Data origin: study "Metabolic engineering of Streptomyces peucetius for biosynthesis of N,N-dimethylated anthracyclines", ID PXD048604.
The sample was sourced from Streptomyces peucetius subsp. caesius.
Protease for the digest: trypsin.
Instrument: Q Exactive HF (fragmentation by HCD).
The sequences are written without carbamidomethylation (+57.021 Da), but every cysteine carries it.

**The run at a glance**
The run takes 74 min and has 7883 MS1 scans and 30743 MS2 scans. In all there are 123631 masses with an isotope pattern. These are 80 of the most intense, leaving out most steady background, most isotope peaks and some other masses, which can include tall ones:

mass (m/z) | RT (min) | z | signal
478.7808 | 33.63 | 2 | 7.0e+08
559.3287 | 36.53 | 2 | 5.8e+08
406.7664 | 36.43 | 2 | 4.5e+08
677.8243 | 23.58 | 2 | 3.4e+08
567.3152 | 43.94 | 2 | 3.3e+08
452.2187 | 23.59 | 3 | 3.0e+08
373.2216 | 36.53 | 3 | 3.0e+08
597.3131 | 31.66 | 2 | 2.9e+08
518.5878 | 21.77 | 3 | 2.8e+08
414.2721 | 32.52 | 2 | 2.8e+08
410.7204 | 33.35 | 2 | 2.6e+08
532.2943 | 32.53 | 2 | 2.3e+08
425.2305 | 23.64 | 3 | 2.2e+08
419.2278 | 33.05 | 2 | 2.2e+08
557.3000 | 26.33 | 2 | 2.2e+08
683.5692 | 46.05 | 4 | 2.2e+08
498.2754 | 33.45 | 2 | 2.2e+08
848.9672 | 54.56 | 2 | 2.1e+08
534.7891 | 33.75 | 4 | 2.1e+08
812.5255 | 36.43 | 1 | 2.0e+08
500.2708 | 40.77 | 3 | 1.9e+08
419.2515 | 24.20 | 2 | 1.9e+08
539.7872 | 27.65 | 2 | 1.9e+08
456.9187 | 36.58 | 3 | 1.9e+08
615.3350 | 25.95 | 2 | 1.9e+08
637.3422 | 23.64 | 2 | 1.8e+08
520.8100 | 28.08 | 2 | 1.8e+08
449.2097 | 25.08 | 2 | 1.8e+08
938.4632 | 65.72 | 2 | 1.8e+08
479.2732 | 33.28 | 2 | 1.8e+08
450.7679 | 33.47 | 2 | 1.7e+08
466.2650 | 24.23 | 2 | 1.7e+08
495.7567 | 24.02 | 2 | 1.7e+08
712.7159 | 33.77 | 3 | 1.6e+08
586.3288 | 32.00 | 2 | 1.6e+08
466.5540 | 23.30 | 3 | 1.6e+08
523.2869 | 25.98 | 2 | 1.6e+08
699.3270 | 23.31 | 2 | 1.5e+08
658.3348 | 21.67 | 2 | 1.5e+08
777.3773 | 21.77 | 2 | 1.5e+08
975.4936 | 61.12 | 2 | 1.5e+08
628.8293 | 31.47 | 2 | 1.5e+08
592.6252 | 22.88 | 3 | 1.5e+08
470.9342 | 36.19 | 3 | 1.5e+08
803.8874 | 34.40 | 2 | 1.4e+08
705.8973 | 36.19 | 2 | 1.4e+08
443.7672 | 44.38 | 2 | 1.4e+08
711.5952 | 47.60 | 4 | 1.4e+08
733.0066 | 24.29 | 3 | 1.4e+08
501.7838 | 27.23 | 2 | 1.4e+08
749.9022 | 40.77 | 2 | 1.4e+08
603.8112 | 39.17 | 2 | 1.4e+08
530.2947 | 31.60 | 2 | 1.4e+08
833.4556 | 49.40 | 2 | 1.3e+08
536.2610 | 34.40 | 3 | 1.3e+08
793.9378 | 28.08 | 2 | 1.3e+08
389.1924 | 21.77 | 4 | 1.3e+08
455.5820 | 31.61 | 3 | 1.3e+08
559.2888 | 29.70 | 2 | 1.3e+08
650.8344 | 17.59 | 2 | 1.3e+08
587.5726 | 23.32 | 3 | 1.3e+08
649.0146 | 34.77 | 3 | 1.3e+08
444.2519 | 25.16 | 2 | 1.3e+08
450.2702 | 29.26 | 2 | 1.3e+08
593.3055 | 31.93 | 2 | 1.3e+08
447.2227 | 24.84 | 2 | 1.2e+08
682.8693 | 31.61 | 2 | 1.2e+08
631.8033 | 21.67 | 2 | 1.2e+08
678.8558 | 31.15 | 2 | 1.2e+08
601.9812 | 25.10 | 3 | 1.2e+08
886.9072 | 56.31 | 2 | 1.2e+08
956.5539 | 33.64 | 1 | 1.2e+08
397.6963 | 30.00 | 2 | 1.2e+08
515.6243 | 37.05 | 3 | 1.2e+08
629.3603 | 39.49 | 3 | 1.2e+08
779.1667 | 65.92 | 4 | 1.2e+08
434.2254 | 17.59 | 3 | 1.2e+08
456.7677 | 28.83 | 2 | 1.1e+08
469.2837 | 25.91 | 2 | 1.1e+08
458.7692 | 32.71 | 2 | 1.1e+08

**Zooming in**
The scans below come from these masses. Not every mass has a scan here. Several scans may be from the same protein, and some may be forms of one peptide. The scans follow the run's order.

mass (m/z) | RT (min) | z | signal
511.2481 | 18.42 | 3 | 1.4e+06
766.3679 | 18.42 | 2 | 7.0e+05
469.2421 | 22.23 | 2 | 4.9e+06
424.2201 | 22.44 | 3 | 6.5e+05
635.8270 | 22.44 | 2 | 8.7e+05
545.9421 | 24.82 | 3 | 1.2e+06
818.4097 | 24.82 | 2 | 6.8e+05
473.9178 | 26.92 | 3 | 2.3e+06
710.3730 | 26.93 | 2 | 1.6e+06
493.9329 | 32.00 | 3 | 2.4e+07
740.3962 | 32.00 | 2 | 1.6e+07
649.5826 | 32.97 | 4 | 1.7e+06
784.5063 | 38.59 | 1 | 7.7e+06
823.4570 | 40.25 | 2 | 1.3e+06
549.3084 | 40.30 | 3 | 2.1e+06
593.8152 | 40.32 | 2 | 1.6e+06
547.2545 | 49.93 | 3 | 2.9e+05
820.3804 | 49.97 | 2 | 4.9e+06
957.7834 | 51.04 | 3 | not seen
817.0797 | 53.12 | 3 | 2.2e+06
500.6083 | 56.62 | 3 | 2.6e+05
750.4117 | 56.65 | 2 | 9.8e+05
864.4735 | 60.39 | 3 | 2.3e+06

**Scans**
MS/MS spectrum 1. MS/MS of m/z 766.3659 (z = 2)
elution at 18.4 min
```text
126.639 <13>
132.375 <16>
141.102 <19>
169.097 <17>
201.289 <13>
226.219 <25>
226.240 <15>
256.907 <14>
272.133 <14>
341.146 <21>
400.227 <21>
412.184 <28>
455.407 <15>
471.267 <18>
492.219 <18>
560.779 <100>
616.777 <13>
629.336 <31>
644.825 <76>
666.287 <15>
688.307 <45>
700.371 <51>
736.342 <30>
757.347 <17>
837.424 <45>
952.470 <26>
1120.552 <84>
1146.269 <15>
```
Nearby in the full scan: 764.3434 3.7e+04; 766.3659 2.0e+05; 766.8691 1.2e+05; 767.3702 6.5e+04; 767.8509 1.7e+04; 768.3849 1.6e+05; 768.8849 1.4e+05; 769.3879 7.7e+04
Marked peaks: 141.102 = internal PA-CO; 169.097 = internal PA; 341.146 = b4; 400.227 = y4; 412.184 = b5; 471.267 = y5; 492.219 = internal PADHA; 560.779 = y12 2+; 629.336 = y7; 644.825 = y14 2+; 700.371 = y8; 837.424 = y9; 952.470 = y10; 1120.552 = y12
Suggested sequence: GADPAPADHASAAPAGR (0.99)

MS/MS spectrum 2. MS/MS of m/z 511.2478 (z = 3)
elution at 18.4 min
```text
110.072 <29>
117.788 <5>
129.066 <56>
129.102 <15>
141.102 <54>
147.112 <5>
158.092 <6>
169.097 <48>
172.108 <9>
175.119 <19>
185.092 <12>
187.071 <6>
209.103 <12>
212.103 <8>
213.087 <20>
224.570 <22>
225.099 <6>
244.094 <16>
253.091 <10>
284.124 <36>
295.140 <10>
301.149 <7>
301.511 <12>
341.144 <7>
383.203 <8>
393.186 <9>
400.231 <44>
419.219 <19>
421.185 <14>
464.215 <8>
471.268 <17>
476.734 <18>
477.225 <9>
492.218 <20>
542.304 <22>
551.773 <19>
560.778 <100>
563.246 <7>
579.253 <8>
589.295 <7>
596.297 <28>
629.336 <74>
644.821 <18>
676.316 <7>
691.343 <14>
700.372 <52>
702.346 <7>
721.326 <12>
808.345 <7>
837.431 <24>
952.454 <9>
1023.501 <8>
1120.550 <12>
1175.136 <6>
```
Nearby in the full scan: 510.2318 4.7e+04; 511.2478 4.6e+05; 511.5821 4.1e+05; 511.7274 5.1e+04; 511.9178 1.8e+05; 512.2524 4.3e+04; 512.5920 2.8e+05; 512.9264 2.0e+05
The same neutral mass as scan 1, at another charge and at about the same time. The peaks in common include that scan's y5, y7, y8, y9, y10, y12, y12 2+ and y14 2+.
Marked peaks: 110.072 = immonium H; 129.066 = b2; 141.102 = internal PA-CO; 158.092 = y1-NH3; 169.097 = internal PA; 175.119 = y1; 185.092 = internal DP-CO; 187.071 = internal AD; 209.103 = internal HA; 213.087 = internal DP; 225.099 = internal DH-CO; 244.094 = b3; 253.091 = internal DH; 284.124 = internal ADP; 301.149 = internal ASAA; 341.144 = b4; 383.203 = y4-NH3; 400.231 = y4; 419.219 = y9 2+; 421.185 = internal PADH; 471.268 = y5; 476.734 = y10 2+; 492.218 = internal PADHA; 542.304 = y6; 551.773 = y12-H2O 2+; 560.778 = y12 2+; 579.253 = internal PADHAS; 596.297 = y13 2+; 629.336 = y7; 644.821 = y14 2+; 700.372 = y8; 837.431 = y9; 952.454 = y10; 1023.501 = y11; 1120.550 = y12
Suggested sequence: GADPAPADHASAAPAGR (0.99)

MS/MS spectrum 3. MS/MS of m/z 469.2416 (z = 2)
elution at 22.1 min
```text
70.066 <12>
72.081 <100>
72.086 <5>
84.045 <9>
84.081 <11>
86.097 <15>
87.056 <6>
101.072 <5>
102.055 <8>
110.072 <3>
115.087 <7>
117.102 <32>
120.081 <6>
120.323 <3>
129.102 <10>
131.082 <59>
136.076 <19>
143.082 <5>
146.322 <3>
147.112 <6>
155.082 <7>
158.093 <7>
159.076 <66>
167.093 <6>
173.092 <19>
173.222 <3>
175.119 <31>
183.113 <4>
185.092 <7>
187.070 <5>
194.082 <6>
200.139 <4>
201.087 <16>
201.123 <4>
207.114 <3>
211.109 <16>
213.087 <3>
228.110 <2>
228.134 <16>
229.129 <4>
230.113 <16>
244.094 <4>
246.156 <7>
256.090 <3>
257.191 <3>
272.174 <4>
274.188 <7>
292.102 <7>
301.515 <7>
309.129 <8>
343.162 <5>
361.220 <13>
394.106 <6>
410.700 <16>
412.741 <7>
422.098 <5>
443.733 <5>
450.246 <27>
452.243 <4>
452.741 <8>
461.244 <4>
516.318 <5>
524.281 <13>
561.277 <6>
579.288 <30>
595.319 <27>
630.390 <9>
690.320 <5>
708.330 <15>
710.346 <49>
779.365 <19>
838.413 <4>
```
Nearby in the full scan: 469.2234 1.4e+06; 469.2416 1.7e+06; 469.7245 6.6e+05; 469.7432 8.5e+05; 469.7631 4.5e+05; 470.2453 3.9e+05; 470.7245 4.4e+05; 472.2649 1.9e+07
Marked peaks: 72.081 = immonium V; 84.045 = immonium Q-NH3; 101.072 = immonium Q; 136.076 = immonium Y; 158.093 = y1-NH3; 175.119 = y1; 200.139 = a2; 211.109 = b2-NH3; 228.134 = b2; 274.188 = y2; 343.162 = b3; 361.220 = y3; 410.700 = y7-H2O 2+; 524.281 = y4; 595.319 = y5; 710.346 = y6; 838.413 = y7
Suggested sequence: VQDAYSVR (0.99)
From: Histidine ammonia-lyase (hutH, A0ABY6IHZ8)

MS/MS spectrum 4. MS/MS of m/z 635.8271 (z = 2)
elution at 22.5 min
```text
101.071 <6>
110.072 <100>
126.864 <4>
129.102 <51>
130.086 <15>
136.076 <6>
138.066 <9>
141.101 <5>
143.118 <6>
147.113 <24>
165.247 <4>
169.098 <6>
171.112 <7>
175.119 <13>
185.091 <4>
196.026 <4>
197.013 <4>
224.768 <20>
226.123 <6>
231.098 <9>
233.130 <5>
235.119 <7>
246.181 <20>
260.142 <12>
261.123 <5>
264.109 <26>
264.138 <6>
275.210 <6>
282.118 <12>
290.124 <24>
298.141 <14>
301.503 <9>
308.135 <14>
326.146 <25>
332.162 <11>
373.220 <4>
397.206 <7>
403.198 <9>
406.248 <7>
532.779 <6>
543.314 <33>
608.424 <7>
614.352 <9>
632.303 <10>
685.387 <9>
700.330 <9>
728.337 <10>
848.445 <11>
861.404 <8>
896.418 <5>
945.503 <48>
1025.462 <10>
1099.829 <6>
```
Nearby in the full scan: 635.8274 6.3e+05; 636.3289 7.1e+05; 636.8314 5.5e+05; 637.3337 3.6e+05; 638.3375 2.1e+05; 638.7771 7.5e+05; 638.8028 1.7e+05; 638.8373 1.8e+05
Marked peaks: 110.072 = immonium H; 129.102 = y1-H2O; 130.086 = y1-NH3; 136.076 = immonium Y; 141.101 = internal AP-CO; 147.113 = y1; 169.098 = internal AP; 233.130 = internal PY-CO; 235.119 = internal HP; 246.181 = y2; 261.123 = internal PY; 298.141 = internal PAE; 308.135 = b3-H2O; 326.146 = b3; 332.162 = internal PYA; 397.206 = internal PAEV; 403.198 = internal PYAA; 532.779 = y10-H2O 2+; 543.314 = y5; 614.352 = y6; 685.387 = y7; 728.337 = b7; 848.445 = y8; 896.418 = b9; 945.503 = y9; 1025.462 = b10
Suggested sequence: STHPYAAPAEVK (0.99)

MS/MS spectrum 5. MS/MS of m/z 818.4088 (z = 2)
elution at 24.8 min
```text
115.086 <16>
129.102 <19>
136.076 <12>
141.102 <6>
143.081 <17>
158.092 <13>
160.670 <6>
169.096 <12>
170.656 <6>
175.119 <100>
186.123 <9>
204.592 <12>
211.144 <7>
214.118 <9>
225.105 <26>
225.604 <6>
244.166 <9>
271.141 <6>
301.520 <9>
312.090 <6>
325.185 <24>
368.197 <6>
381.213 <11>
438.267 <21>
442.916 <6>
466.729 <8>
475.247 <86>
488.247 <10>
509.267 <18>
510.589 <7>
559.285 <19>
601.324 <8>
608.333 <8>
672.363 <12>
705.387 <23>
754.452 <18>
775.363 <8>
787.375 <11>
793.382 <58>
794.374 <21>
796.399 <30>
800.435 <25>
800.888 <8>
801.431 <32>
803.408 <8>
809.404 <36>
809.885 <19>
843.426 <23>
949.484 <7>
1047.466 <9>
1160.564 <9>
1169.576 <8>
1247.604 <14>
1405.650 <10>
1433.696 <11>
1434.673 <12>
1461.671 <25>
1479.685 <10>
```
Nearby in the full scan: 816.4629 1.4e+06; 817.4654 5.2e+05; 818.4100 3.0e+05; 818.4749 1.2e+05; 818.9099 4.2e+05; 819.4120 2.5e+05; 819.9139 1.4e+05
Marked peaks: 115.086 = a2; 136.076 = immonium Y; 143.081 = b2; 158.092 = y1-NH3; 175.119 = y1; 186.123 = a3; 214.118 = b3; 271.141 = b4; 466.729 = y8-NH3 2+; 475.247 = y8 2+; 775.363 = y7-H2O; 793.382 = y7; 809.404 = p-H2O 2+; 809.885 = p-NH3 2+; 843.426 = b9; 949.484 = y8; 1047.466 = y9-NH3; 1160.564 = y10-NH3; 1169.576 = b13; 1247.604 = y11-NH3; 1405.650 = y13-NH3; 1433.696 = a15; 1461.671 = b15
Suggested sequence: AAAGTSLDRPGTAYER (0.90)

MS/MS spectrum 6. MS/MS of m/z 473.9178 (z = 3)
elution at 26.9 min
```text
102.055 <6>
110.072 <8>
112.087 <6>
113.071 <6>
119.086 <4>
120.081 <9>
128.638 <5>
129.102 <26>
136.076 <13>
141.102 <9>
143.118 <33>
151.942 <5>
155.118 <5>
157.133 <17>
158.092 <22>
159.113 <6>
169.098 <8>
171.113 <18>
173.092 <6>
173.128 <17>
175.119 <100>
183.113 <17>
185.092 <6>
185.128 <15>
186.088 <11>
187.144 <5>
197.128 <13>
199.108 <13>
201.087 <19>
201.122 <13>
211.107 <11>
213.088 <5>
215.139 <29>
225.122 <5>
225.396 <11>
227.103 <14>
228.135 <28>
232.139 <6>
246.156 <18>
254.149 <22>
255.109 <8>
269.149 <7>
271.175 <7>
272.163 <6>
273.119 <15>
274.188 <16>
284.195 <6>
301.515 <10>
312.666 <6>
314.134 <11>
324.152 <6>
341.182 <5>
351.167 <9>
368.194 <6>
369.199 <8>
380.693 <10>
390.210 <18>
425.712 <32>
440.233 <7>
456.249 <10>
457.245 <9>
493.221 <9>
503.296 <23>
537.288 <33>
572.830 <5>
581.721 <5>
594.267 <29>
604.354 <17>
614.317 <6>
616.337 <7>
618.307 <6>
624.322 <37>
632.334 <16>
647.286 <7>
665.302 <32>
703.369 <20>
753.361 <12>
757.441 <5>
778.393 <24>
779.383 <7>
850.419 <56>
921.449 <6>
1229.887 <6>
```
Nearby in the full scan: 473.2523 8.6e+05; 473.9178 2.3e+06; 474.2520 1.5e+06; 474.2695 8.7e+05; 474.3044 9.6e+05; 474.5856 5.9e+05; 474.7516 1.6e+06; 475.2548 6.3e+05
Marked peaks: 102.055 = immonium E; 110.072 = immonium H; 112.087 = immonium R-NH3; 158.092 = y1-NH3; 175.119 = y1; 211.107 = b2-NH3; 228.135 = b2; 232.139 = y2; 254.149 = internal ASL-H2O; 255.109 = internal NAS-H2O; 269.149 = y5 2+; 271.175 = a3; 272.163 = internal ASL; 273.119 = internal NAS; 312.666 = y6 2+; 314.134 = internal PES; 368.194 = b4-H2O; 369.199 = y3; 425.712 = y8 2+; 440.233 = y4; 537.288 = y5; 614.317 = b13-H2O 2+; 624.322 = y6; 753.361 = y7; 779.383 = b8-NH3; 850.419 = y8; 921.449 = y9
Suggested sequence: LNASLAPESPAHGR (0.99)
Probably co-isolated: GILATCSAR, charge 2, m/z 474.75; its peaks: 171.113 = b2; 246.156 = y2; 284.195 = b3; 493.221 = y4; 594.267 = y5; 665.302 = y6; 778.393 = y7

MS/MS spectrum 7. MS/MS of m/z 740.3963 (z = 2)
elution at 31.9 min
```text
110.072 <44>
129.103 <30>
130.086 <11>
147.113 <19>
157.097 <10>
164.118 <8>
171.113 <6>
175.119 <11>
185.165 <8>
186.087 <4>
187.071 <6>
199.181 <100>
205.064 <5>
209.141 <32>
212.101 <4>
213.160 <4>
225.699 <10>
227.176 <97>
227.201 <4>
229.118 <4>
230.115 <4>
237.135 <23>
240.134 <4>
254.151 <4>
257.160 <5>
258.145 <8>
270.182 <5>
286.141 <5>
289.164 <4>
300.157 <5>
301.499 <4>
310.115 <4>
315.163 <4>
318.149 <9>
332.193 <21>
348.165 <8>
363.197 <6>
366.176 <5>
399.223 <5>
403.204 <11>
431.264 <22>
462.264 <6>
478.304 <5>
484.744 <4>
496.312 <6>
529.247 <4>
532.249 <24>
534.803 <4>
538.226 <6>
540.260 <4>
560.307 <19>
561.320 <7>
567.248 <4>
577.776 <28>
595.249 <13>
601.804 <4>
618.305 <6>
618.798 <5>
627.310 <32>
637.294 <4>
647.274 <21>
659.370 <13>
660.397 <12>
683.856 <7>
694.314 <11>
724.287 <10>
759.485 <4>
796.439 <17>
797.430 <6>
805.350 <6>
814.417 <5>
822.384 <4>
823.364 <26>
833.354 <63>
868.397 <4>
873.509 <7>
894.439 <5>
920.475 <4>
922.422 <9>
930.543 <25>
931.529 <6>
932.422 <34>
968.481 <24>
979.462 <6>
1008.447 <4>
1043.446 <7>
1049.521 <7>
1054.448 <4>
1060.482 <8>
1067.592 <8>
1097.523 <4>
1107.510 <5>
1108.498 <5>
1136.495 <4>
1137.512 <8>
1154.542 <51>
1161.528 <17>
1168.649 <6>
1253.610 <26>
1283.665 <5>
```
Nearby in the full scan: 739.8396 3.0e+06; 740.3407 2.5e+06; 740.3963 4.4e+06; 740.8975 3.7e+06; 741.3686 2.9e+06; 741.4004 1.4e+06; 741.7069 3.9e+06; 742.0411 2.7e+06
Marked peaks: 110.072 = immonium H; 129.103 = y1-H2O; 130.086 = y1-NH3; 147.113 = y1; 157.097 = internal VG; 185.165 = internal LV-CO; 186.087 = internal GQ; 187.071 = internal GE; 199.181 = a2; 209.141 = internal HV-CO; 213.160 = internal LV; 227.176 = b2; 229.118 = internal VE; 237.135 = internal HV; 257.160 = y2-H2O; 258.145 = y2-NH3; 270.182 = internal LVG; 286.141 = internal VGE; 310.115 = internal GDH; 315.163 = y3-NH3; 332.193 = y3; 348.165 = internal HVE-H2O; 366.176 = internal HVE; 399.223 = internal LVGE; 431.264 = y4; 484.744 = y9 2+; 540.260 = y10-H2O 2+; 560.307 = y5; 577.776 = y11 2+; 618.305 = y12-H2O 2+; 618.798 = y12-NH3 2+; 627.310 = y12 2+; 659.370 = y6; 683.856 = y13 2+; 796.439 = y7; 894.439 = y8-NH3; 920.475 = b9; 968.481 = y9; 1049.521 = b10; 1097.523 = y10; 1137.512 = y11-NH3; 1154.542 = y11; 1253.610 = y12
Suggested sequence: LLVGEGDHVEVGQK (0.99)
Probably co-isolated: LGM(ox)TQVWDENNR, charge 2, m/z 739.84; its peaks: 171.113 = b2; 175.119 = y1; 289.164 = y2; 318.149 = b3; 403.204 = y3; 532.249 = y4; 647.274 = y5; 833.354 = y6; 932.422 = y7; 1060.482 = y8; 1161.528 = y9

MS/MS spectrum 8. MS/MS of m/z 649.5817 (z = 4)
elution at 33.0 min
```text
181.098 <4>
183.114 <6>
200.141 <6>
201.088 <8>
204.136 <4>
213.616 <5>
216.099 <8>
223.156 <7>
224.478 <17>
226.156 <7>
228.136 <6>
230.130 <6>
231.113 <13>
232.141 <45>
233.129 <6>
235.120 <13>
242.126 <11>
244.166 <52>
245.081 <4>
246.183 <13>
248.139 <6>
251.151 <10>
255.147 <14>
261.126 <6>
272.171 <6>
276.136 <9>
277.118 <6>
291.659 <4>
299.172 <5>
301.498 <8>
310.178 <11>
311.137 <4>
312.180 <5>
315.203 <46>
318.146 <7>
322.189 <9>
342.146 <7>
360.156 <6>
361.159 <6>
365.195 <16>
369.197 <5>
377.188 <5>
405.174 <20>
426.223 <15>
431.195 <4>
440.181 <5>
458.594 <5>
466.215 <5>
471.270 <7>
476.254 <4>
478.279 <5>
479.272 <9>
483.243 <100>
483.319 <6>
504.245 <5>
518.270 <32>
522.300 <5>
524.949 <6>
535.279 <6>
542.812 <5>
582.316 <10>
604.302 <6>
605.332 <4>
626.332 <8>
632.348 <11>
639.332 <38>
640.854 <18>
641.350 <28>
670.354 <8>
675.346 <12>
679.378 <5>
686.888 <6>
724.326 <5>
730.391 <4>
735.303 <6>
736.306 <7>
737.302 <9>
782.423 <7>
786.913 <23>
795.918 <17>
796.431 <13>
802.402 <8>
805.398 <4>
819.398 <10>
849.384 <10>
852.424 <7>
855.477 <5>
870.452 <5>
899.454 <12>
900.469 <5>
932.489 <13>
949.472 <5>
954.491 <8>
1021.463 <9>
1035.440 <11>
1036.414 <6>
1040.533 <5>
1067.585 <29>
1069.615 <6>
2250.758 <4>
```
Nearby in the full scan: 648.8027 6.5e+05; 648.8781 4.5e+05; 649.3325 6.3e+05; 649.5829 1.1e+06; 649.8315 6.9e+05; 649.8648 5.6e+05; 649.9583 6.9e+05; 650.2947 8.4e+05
Marked peaks: -
Suggested sequence: no confident match

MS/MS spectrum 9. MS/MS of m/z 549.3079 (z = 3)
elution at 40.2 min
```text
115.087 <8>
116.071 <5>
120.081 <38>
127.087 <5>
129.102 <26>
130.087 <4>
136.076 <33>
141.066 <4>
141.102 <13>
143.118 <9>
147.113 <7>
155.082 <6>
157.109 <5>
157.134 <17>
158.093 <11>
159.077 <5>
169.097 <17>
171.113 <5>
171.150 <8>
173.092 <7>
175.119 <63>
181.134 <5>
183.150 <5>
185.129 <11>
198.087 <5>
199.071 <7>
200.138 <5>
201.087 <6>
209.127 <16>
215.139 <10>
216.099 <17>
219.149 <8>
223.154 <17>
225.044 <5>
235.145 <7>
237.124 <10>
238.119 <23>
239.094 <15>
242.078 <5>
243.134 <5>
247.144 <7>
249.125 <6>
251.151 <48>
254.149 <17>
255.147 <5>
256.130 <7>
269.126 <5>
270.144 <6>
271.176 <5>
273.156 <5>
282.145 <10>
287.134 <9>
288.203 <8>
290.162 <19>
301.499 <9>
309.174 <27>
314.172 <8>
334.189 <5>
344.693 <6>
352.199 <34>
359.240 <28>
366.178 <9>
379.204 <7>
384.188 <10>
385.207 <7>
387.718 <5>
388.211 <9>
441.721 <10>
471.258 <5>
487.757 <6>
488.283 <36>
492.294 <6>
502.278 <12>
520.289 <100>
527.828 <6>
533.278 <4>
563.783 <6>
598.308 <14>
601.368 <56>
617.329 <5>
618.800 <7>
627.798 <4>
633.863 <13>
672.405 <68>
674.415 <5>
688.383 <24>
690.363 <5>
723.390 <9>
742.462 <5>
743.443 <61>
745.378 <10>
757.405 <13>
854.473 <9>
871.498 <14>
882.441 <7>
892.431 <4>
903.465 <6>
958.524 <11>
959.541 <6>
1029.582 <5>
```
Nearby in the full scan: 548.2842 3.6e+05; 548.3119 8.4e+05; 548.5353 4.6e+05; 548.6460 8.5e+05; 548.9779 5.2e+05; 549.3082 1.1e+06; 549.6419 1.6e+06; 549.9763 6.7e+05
Marked peaks: 141.066 = internal AS-H2O; 141.102 = internal PA-CO; 157.109 = y1-H2O; 157.134 = internal AI-CO; 158.093 = y1-NH3; 159.077 = internal AS; 169.097 = internal PA; 173.092 = internal EA-CO; 175.119 = y1; 185.129 = internal AI; 198.087 = internal SQ-H2O; 201.087 = internal EA; 215.139 = internal LT; 216.099 = internal SQ; 223.154 = a2; 238.119 = internal PAS-H2O; 243.134 = internal IE; 251.151 = b2; 256.130 = internal PAS; 269.126 = internal ASQ-H2O; 270.144 = internal TPA; 271.176 = y2-NH3; 287.134 = internal ASQ; 288.203 = y2; 309.174 = b6 2+; 314.172 = internal AIE; 334.189 = b3-H2O; 344.693 = b7 2+; 352.199 = b3; 359.240 = y3; 379.204 = b8-H2O 2+; 384.188 = internal PASQ; 385.207 = internal AAIE; 388.211 = b8 2+; 471.258 = y4-NH3; 487.757 = b10 2+; 488.283 = y4; 492.294 = a5; 502.278 = b5-H2O; 520.289 = b5; 601.368 = y5; 672.405 = y6; 688.383 = b7; 743.443 = y7; 757.405 = b8-H2O; 854.473 = y8-NH3; 871.498 = y8; 903.465 = b9; 958.524 = y9
Suggested sequence: HLTPAPASQAAIEALR (0.99)
From: Histidine ammonia-lyase (hutH, A0ABY6IHZ8)

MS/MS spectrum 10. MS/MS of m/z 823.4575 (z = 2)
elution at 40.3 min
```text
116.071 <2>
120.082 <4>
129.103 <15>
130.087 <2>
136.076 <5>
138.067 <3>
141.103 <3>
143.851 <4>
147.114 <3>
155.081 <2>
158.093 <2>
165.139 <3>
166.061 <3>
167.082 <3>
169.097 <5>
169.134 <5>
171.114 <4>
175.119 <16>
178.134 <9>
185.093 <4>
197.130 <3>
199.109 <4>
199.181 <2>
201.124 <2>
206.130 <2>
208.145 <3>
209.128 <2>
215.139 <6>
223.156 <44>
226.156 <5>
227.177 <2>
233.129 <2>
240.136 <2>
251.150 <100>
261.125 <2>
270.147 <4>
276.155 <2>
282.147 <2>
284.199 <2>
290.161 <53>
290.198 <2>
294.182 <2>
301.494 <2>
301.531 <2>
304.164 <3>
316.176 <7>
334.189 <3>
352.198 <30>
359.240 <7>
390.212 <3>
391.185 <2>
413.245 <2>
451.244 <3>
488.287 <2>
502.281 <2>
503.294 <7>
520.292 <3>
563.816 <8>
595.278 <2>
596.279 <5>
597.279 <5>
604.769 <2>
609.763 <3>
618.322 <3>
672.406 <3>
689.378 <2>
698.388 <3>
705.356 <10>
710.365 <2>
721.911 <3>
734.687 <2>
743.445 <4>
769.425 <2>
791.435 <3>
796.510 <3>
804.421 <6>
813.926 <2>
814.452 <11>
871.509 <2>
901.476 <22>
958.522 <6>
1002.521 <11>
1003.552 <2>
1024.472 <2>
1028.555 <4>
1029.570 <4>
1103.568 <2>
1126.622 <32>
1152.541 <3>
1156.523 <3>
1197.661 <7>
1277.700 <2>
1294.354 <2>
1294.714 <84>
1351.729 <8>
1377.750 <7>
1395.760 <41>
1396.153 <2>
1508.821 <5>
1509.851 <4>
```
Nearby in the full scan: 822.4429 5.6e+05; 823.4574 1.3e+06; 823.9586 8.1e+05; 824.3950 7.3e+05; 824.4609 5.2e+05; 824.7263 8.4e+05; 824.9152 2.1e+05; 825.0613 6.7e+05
Same neutral mass as scan 9, at another charge and at about the same time. The peaks in common include scan 9's b5, y1, y3, y4, y6, y7, y8 and y9.
Marked peaks: 141.103 = internal PA-CO; 158.093 = y1-NH3; 169.097 = internal PA; 171.114 = internal TP-CO; 175.119 = y1; 197.130 = internal LT-H2O; 199.109 = internal TP; 215.139 = internal LT; 223.156 = a2; 240.136 = internal APA; 251.150 = b2; 270.147 = internal TPA; 334.189 = b3-H2O; 352.198 = b3; 359.240 = y3; 488.287 = y4; 502.281 = b5-H2O; 520.292 = b5; 563.816 = y11 2+; 672.406 = y6; 689.378 = y14-H2O 2+; 698.388 = y14 2+; 743.445 = y7; 814.452 = p-H2O 2+; 871.509 = y8; 958.522 = y9; 1029.570 = y10; 1126.622 = y11; 1197.661 = y12; 1277.700 = y13-NH3; 1294.714 = y13; 1377.750 = y14-H2O; 1395.760 = y14
Suggested sequence: HLTPAPASQAAIEALR (0.99)
From: Histidine ammonia-lyase (hutH, A0ABY6IHZ8)

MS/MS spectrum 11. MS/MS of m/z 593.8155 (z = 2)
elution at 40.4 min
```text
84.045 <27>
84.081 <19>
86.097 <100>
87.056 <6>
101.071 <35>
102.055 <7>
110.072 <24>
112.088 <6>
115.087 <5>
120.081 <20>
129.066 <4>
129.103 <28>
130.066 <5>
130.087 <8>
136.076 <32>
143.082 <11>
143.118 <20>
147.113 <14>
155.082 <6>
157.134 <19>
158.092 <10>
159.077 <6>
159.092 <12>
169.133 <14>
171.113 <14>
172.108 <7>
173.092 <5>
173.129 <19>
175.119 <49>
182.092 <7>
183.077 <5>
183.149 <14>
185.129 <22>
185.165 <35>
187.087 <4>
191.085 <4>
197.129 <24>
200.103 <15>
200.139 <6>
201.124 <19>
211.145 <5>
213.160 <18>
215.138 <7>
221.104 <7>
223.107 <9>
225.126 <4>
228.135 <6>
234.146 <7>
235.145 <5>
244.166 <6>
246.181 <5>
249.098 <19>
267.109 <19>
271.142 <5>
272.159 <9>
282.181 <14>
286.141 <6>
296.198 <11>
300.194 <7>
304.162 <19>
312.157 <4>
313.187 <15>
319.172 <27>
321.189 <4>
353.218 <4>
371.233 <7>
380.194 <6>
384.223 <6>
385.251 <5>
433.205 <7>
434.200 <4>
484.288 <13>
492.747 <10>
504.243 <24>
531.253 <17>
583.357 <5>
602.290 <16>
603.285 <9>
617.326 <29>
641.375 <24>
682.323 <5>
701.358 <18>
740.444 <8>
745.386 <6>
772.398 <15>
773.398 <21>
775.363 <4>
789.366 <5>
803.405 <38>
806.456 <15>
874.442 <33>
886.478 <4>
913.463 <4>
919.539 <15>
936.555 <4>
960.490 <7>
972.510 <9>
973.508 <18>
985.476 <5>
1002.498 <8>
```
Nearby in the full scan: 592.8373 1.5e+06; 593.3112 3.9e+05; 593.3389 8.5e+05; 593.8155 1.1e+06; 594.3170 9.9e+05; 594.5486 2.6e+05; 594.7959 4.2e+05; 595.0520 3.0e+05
Marked peaks: 84.045 = immonium E-H2O; 86.097 = immonium L/I; 101.071 = immonium Q; 102.055 = immonium E; 112.088 = immonium R-NH3; 157.134 = a2; 158.092 = y1-NH3; 159.092 = immonium W; 175.119 = y1; 185.129 = b2; 271.142 = internal AQA; 304.162 = y2; 313.187 = b3; 384.223 = b4; 433.205 = y3; 492.747 = y8-H2O 2+; 504.243 = y4; 617.326 = y5; 803.405 = y6; 874.442 = y7; 985.476 = y8-NH3; 1002.498 = y8
Suggested sequence: LAQAWLAEER (0.99)
Probably co-isolated: VLSLAVAPDGSR, charge 2, m/z 592.84; its peaks: 213.160 = b2; 300.194 = b3; 319.172 = y3; 434.200 = y4; 531.253 = y5; 602.290 = y6; 701.358 = y7; 772.398 = y8; 972.510 = y10

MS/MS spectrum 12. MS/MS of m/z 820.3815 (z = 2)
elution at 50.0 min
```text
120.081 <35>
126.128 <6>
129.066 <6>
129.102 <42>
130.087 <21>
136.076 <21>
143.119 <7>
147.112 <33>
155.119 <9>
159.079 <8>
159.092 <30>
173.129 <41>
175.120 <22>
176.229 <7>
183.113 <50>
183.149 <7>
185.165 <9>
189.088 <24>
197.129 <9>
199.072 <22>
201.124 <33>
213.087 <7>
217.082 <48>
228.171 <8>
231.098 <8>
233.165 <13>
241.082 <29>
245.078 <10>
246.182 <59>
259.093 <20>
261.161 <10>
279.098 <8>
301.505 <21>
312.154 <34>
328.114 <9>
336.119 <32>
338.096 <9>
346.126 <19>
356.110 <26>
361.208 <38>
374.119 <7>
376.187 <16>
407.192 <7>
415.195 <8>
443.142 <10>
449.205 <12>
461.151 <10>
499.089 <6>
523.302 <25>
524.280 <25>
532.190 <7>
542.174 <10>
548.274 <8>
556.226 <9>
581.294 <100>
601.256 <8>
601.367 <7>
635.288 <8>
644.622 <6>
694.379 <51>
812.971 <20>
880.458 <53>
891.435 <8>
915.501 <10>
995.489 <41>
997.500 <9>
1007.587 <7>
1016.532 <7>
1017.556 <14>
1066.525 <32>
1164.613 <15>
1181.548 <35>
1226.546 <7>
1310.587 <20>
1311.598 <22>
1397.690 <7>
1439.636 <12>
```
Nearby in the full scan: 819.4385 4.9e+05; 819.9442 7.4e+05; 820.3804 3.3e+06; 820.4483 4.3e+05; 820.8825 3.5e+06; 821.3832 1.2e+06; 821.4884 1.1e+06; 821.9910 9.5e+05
Marked peaks: 129.102 = y1-H2O; 130.087 = y1-NH3; 136.076 = immonium Y; 147.112 = y1; 159.092 = immonium W; 173.129 = a2; 183.113 = b2-H2O; 189.088 = internal SE-CO; 199.072 = internal SE-H2O; 201.124 = b2; 217.082 = internal SE; 228.171 = y2-H2O; 231.098 = internal EE-CO; 241.082 = internal EE-H2O; 245.078 = internal ED; 246.182 = y2; 259.093 = internal EE; 279.098 = internal YD; 312.154 = b3-H2O; 328.114 = internal SEE-H2O; 336.119 = internal GYD; 346.126 = internal SEE; 356.110 = internal EED-H2O; 361.208 = y3; 374.119 = internal EED; 449.205 = internal LGYD; 461.151 = internal SEED; 556.226 = b5-H2O; 581.294 = y5; 694.379 = y6; 880.458 = y7; 995.489 = y8; 1066.525 = y9; 1181.548 = y10; 1310.587 = y11; 1311.598 = y11 13C; 1439.636 = y12
Suggested sequence: LSEEDADWLGYDVK (0.99)

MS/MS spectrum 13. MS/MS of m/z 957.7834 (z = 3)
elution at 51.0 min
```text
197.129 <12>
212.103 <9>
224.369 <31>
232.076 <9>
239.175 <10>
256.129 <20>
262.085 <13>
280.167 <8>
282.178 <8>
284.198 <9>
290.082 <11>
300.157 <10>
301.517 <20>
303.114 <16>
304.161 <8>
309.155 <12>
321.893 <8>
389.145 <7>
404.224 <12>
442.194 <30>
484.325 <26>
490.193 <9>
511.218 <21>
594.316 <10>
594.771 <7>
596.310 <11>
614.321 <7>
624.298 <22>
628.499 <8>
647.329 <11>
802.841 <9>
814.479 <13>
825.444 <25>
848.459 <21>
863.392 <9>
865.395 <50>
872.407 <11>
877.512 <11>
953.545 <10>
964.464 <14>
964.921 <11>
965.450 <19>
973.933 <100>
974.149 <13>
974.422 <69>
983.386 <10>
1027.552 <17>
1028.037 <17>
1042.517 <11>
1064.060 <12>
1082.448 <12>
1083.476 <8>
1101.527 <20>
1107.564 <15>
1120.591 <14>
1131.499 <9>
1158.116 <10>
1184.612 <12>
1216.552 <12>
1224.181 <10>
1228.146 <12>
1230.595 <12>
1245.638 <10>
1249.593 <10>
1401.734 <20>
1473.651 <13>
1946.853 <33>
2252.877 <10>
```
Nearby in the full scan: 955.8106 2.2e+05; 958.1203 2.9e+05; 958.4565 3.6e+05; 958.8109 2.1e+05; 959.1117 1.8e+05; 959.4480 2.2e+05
Marked peaks: 256.129 = internal PAS; 284.198 = b3; 404.224 = y4; 442.194 = internal PASAD; 647.329 = y6; 802.841 = y14 2+; 863.392 = y25 3+; 865.395 = y8; 964.464 = y9; 964.921 = y18-H2O 2+; 973.933 = y18 2+; 1101.527 = y10; 1131.499 = y21 2+; 1216.552 = y11; 1473.651 = y13; 1946.853 = y18
Suggested sequence: LAVPASADSIPSSAMQEDHVSMGWSAAR (0.90)
From: Histidine ammonia-lyase (hutH, A0ABY6IHZ8)

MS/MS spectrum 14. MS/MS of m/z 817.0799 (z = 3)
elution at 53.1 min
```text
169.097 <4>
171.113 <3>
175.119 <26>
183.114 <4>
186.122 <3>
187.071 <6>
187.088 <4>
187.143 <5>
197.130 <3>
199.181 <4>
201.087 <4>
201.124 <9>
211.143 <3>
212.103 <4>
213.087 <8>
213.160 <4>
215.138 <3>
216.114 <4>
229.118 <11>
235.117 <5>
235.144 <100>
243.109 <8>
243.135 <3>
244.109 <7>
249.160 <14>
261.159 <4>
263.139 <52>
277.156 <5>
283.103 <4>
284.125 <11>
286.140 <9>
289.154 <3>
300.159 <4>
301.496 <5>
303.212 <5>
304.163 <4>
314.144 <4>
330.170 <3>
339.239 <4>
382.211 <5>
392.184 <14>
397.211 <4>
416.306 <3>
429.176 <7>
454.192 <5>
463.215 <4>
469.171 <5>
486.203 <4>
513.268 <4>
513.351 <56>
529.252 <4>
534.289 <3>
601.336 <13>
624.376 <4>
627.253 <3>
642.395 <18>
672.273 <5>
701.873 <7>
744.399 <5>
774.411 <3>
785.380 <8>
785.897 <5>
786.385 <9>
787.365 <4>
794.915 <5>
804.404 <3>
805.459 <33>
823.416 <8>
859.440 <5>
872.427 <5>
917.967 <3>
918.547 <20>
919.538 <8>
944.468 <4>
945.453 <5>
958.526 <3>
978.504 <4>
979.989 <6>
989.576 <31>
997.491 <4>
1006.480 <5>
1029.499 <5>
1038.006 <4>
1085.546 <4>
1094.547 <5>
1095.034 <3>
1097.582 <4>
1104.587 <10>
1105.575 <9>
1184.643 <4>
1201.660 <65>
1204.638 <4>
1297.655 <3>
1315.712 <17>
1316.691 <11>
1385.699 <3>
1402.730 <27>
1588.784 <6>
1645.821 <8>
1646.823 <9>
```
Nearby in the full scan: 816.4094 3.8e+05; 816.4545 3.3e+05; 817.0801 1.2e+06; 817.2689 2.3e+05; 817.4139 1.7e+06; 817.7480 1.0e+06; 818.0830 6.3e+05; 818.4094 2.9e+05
Marked peaks: 175.119 = y1; 187.071 = internal DA; 201.124 = internal LD-CO; 211.143 = internal PL; 212.103 = internal NP; 213.087 = internal PD; 216.114 = internal GW-CO; 229.118 = internal LD; 235.144 = a2; 243.109 = internal AGN; 244.109 = internal GW; 249.160 = internal YL-CO; 263.139 = b2; 277.156 = internal YL; 284.125 = internal PDA; 303.212 = y2; 314.144 = internal AGNA; 339.239 = internal PLK; 392.184 = internal YLD; 397.211 = internal PDAL; 416.306 = y3; 513.351 = y4; 601.336 = y10 2+; 624.376 = y5-H2O; 642.395 = y5; 701.873 = y12 2+; 785.897 = y13-H2O 2+; 786.385 = b8-H2O; 787.365 = b8-NH3; 794.915 = y13 2+; 804.404 = b8; 805.459 = y6; 823.416 = y14 2+; 918.547 = y7; 944.468 = y17 2+; 979.989 = y18 2+; 989.576 = y8; 1029.499 = b10-H2O; 1085.546 = y20-NH3 2+; 1104.587 = y9; 1184.643 = y10-NH3; 1201.660 = y10; 1315.712 = y11; 1385.699 = y12-NH3; 1402.730 = y12; 1588.784 = y13; 1645.821 = y14; 1646.823 = y14 13C
Suggested sequence: VYLDAGNAGWSNPDALYEPLKR (0.99)

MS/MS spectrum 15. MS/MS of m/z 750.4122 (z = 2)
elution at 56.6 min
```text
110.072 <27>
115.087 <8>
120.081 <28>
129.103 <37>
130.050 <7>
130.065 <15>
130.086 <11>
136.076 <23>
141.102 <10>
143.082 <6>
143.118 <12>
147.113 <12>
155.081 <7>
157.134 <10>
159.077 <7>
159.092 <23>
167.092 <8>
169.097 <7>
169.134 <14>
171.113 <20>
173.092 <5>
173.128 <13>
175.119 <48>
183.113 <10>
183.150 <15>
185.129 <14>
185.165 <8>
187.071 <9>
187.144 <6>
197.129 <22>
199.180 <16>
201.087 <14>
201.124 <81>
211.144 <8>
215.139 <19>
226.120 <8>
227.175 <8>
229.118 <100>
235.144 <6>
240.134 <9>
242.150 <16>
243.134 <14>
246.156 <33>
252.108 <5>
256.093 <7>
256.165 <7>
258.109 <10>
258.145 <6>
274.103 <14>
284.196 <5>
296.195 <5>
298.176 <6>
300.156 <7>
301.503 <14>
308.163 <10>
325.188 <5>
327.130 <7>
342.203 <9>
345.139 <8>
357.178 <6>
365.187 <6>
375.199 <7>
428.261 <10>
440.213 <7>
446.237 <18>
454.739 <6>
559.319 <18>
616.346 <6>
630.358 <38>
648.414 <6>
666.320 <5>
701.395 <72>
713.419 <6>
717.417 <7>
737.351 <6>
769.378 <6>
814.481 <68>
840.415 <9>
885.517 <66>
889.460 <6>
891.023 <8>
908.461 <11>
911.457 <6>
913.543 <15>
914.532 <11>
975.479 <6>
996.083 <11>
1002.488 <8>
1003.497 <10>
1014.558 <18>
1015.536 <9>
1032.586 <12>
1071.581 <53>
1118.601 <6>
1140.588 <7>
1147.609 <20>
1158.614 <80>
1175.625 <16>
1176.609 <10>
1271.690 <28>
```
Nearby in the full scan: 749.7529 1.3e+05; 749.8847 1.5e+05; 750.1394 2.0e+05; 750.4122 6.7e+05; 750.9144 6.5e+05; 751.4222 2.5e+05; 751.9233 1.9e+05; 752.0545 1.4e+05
Marked peaks: 115.087 = internal AA-CO; 143.082 = internal AA; 157.134 = internal AL-CO; 159.077 = internal GE-CO; 173.092 = internal EA-CO; 175.119 = y1; 185.129 = internal AL; 187.071 = internal GE; 201.087 = internal EA; 201.124 = a2; 215.139 = internal EL-CO; 229.118 = b2; 240.134 = internal LSG-H2O; 243.134 = internal EL; 246.156 = y2; 256.093 = internal SGE-H2O; 256.165 = internal ALA; 258.109 = internal GEA; 258.145 = internal LSG; 274.103 = internal SGE; 342.203 = b3; 345.139 = internal SGEA; 375.199 = y3; 446.237 = y4; 559.319 = y5; 630.358 = y6; 701.395 = y7; 814.481 = y8; 885.517 = y9; 1014.558 = y10; 1071.581 = y11; 1158.614 = y12; 1271.690 = y13
Suggested sequence: VELSGEALAALAEAR (0.99)
From: Histidine ammonia-lyase (hutH, A0ABY6IHZ8)

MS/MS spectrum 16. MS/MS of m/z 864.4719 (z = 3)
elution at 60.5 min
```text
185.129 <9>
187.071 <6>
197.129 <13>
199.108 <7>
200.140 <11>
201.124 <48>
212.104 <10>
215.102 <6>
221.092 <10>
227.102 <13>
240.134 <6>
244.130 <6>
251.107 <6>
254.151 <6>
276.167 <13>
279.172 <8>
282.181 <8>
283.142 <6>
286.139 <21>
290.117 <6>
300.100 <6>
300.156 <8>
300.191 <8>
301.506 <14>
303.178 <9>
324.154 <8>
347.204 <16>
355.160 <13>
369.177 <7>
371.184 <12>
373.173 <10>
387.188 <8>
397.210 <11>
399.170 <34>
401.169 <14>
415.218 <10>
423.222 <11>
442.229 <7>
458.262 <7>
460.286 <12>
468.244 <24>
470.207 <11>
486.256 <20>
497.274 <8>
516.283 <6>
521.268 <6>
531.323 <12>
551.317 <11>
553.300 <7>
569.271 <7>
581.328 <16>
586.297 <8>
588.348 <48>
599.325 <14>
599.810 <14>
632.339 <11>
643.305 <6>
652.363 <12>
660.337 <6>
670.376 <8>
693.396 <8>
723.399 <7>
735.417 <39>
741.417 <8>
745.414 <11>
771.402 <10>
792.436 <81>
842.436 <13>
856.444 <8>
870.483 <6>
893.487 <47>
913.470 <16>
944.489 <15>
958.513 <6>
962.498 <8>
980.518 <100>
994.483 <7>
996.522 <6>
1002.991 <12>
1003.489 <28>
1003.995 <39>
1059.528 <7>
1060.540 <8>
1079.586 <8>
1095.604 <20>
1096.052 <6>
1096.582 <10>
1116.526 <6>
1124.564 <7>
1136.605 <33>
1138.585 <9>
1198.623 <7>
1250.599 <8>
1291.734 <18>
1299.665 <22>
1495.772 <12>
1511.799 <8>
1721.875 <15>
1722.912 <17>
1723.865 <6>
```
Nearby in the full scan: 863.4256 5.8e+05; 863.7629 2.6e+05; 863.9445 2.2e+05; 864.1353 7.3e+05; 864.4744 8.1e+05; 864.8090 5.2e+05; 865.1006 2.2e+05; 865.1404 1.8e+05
Marked peaks: 185.129 = internal AL; 187.071 = internal DA; 197.129 = internal PV; 199.108 = internal PE-CO; 200.140 = internal AK; 201.124 = b2; 215.102 = internal VD; 221.092 = internal YG; 227.102 = internal PE; 244.130 = internal GVS; 276.167 = y2; 282.181 = b3-H2O; 286.139 = internal VDA; 300.156 = internal DAL; 300.191 = b3; 324.154 = internal PEP; 347.204 = y3; 397.210 = b4-H2O; 415.218 = b4; 423.222 = internal PEPV; 458.262 = a5; 460.286 = y4; 468.244 = b5-H2O; 486.256 = b5; 516.283 = internal PVYGV; 531.323 = y5; 581.328 = b6-H2O; 588.348 = y6; 643.305 = internal PEPVYG; 652.363 = b7-H2O; 670.376 = b7; 723.399 = b8-H2O; 735.417 = y7; 741.417 = b8; 792.436 = y8; 893.487 = y9; 962.498 = y10-H2O; 980.518 = y10; 996.522 = y20 2+; 1079.586 = y11; 1095.604 = b11; 1136.605 = y12; 1291.734 = b13; 1299.665 = y13; 1495.772 = y15; 1511.799 = b15; 1721.875 = y17
Suggested sequence: SIVDALAAKPEPVYGVSTGFGALATR isolated at M+1 (0.99)
From: Histidine ammonia-lyase (hutH, A0ABY6IHZ8)

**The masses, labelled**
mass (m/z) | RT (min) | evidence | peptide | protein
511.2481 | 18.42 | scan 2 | GADPAPADHASAAPAGR | -
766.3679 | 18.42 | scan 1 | GADPAPADHASAAPAGR | -
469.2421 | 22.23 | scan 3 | VQDAYSVR | hutH
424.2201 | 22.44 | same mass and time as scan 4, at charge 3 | STHPYAAPAEVK | -
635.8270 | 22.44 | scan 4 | STHPYAAPAEVK | -
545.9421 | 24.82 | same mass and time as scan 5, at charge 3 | AAAGTSLDRPGTAYER | -
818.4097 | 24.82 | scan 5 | AAAGTSLDRPGTAYER | -
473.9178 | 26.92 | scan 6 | LNASLAPESPAHGR | -
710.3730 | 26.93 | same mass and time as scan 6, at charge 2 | LNASLAPESPAHGR | -
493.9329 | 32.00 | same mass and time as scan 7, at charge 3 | LLVGEGDHVEVGQK | -
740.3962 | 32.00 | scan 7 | LLVGEGDHVEVGQK | -
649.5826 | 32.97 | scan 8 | unknown | -
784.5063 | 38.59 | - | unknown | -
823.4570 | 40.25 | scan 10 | HLTPAPASQAAIEALR | hutH
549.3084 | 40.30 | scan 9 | HLTPAPASQAAIEALR | hutH
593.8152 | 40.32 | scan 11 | LAQAWLAEER | -
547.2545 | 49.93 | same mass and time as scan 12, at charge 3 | LSEEDADWLGYDVK | -
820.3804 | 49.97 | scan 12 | LSEEDADWLGYDVK | -
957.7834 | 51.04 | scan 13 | LAVPASADSIPSSAMQEDHVSMGWSAAR | hutH
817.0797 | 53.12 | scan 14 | VYLDAGNAGWSNPDALYEPLKR | -
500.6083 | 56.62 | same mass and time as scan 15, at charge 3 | VELSGEALAALAEAR | hutH
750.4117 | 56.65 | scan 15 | VELSGEALAALAEAR | hutH
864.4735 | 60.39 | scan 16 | SIVDALAAKPEPVYGVSTGFGALATR isolated at M+1 | hutH

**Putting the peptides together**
- Scans 3, 9, 10, 13, 15 and 16: 5 peptides of Histidine ammonia-lyase (hutH, A0ABY6IHZ8). These scans cover residues 26-66, 279-286, 401-428 and 457-472 of its 513 residues.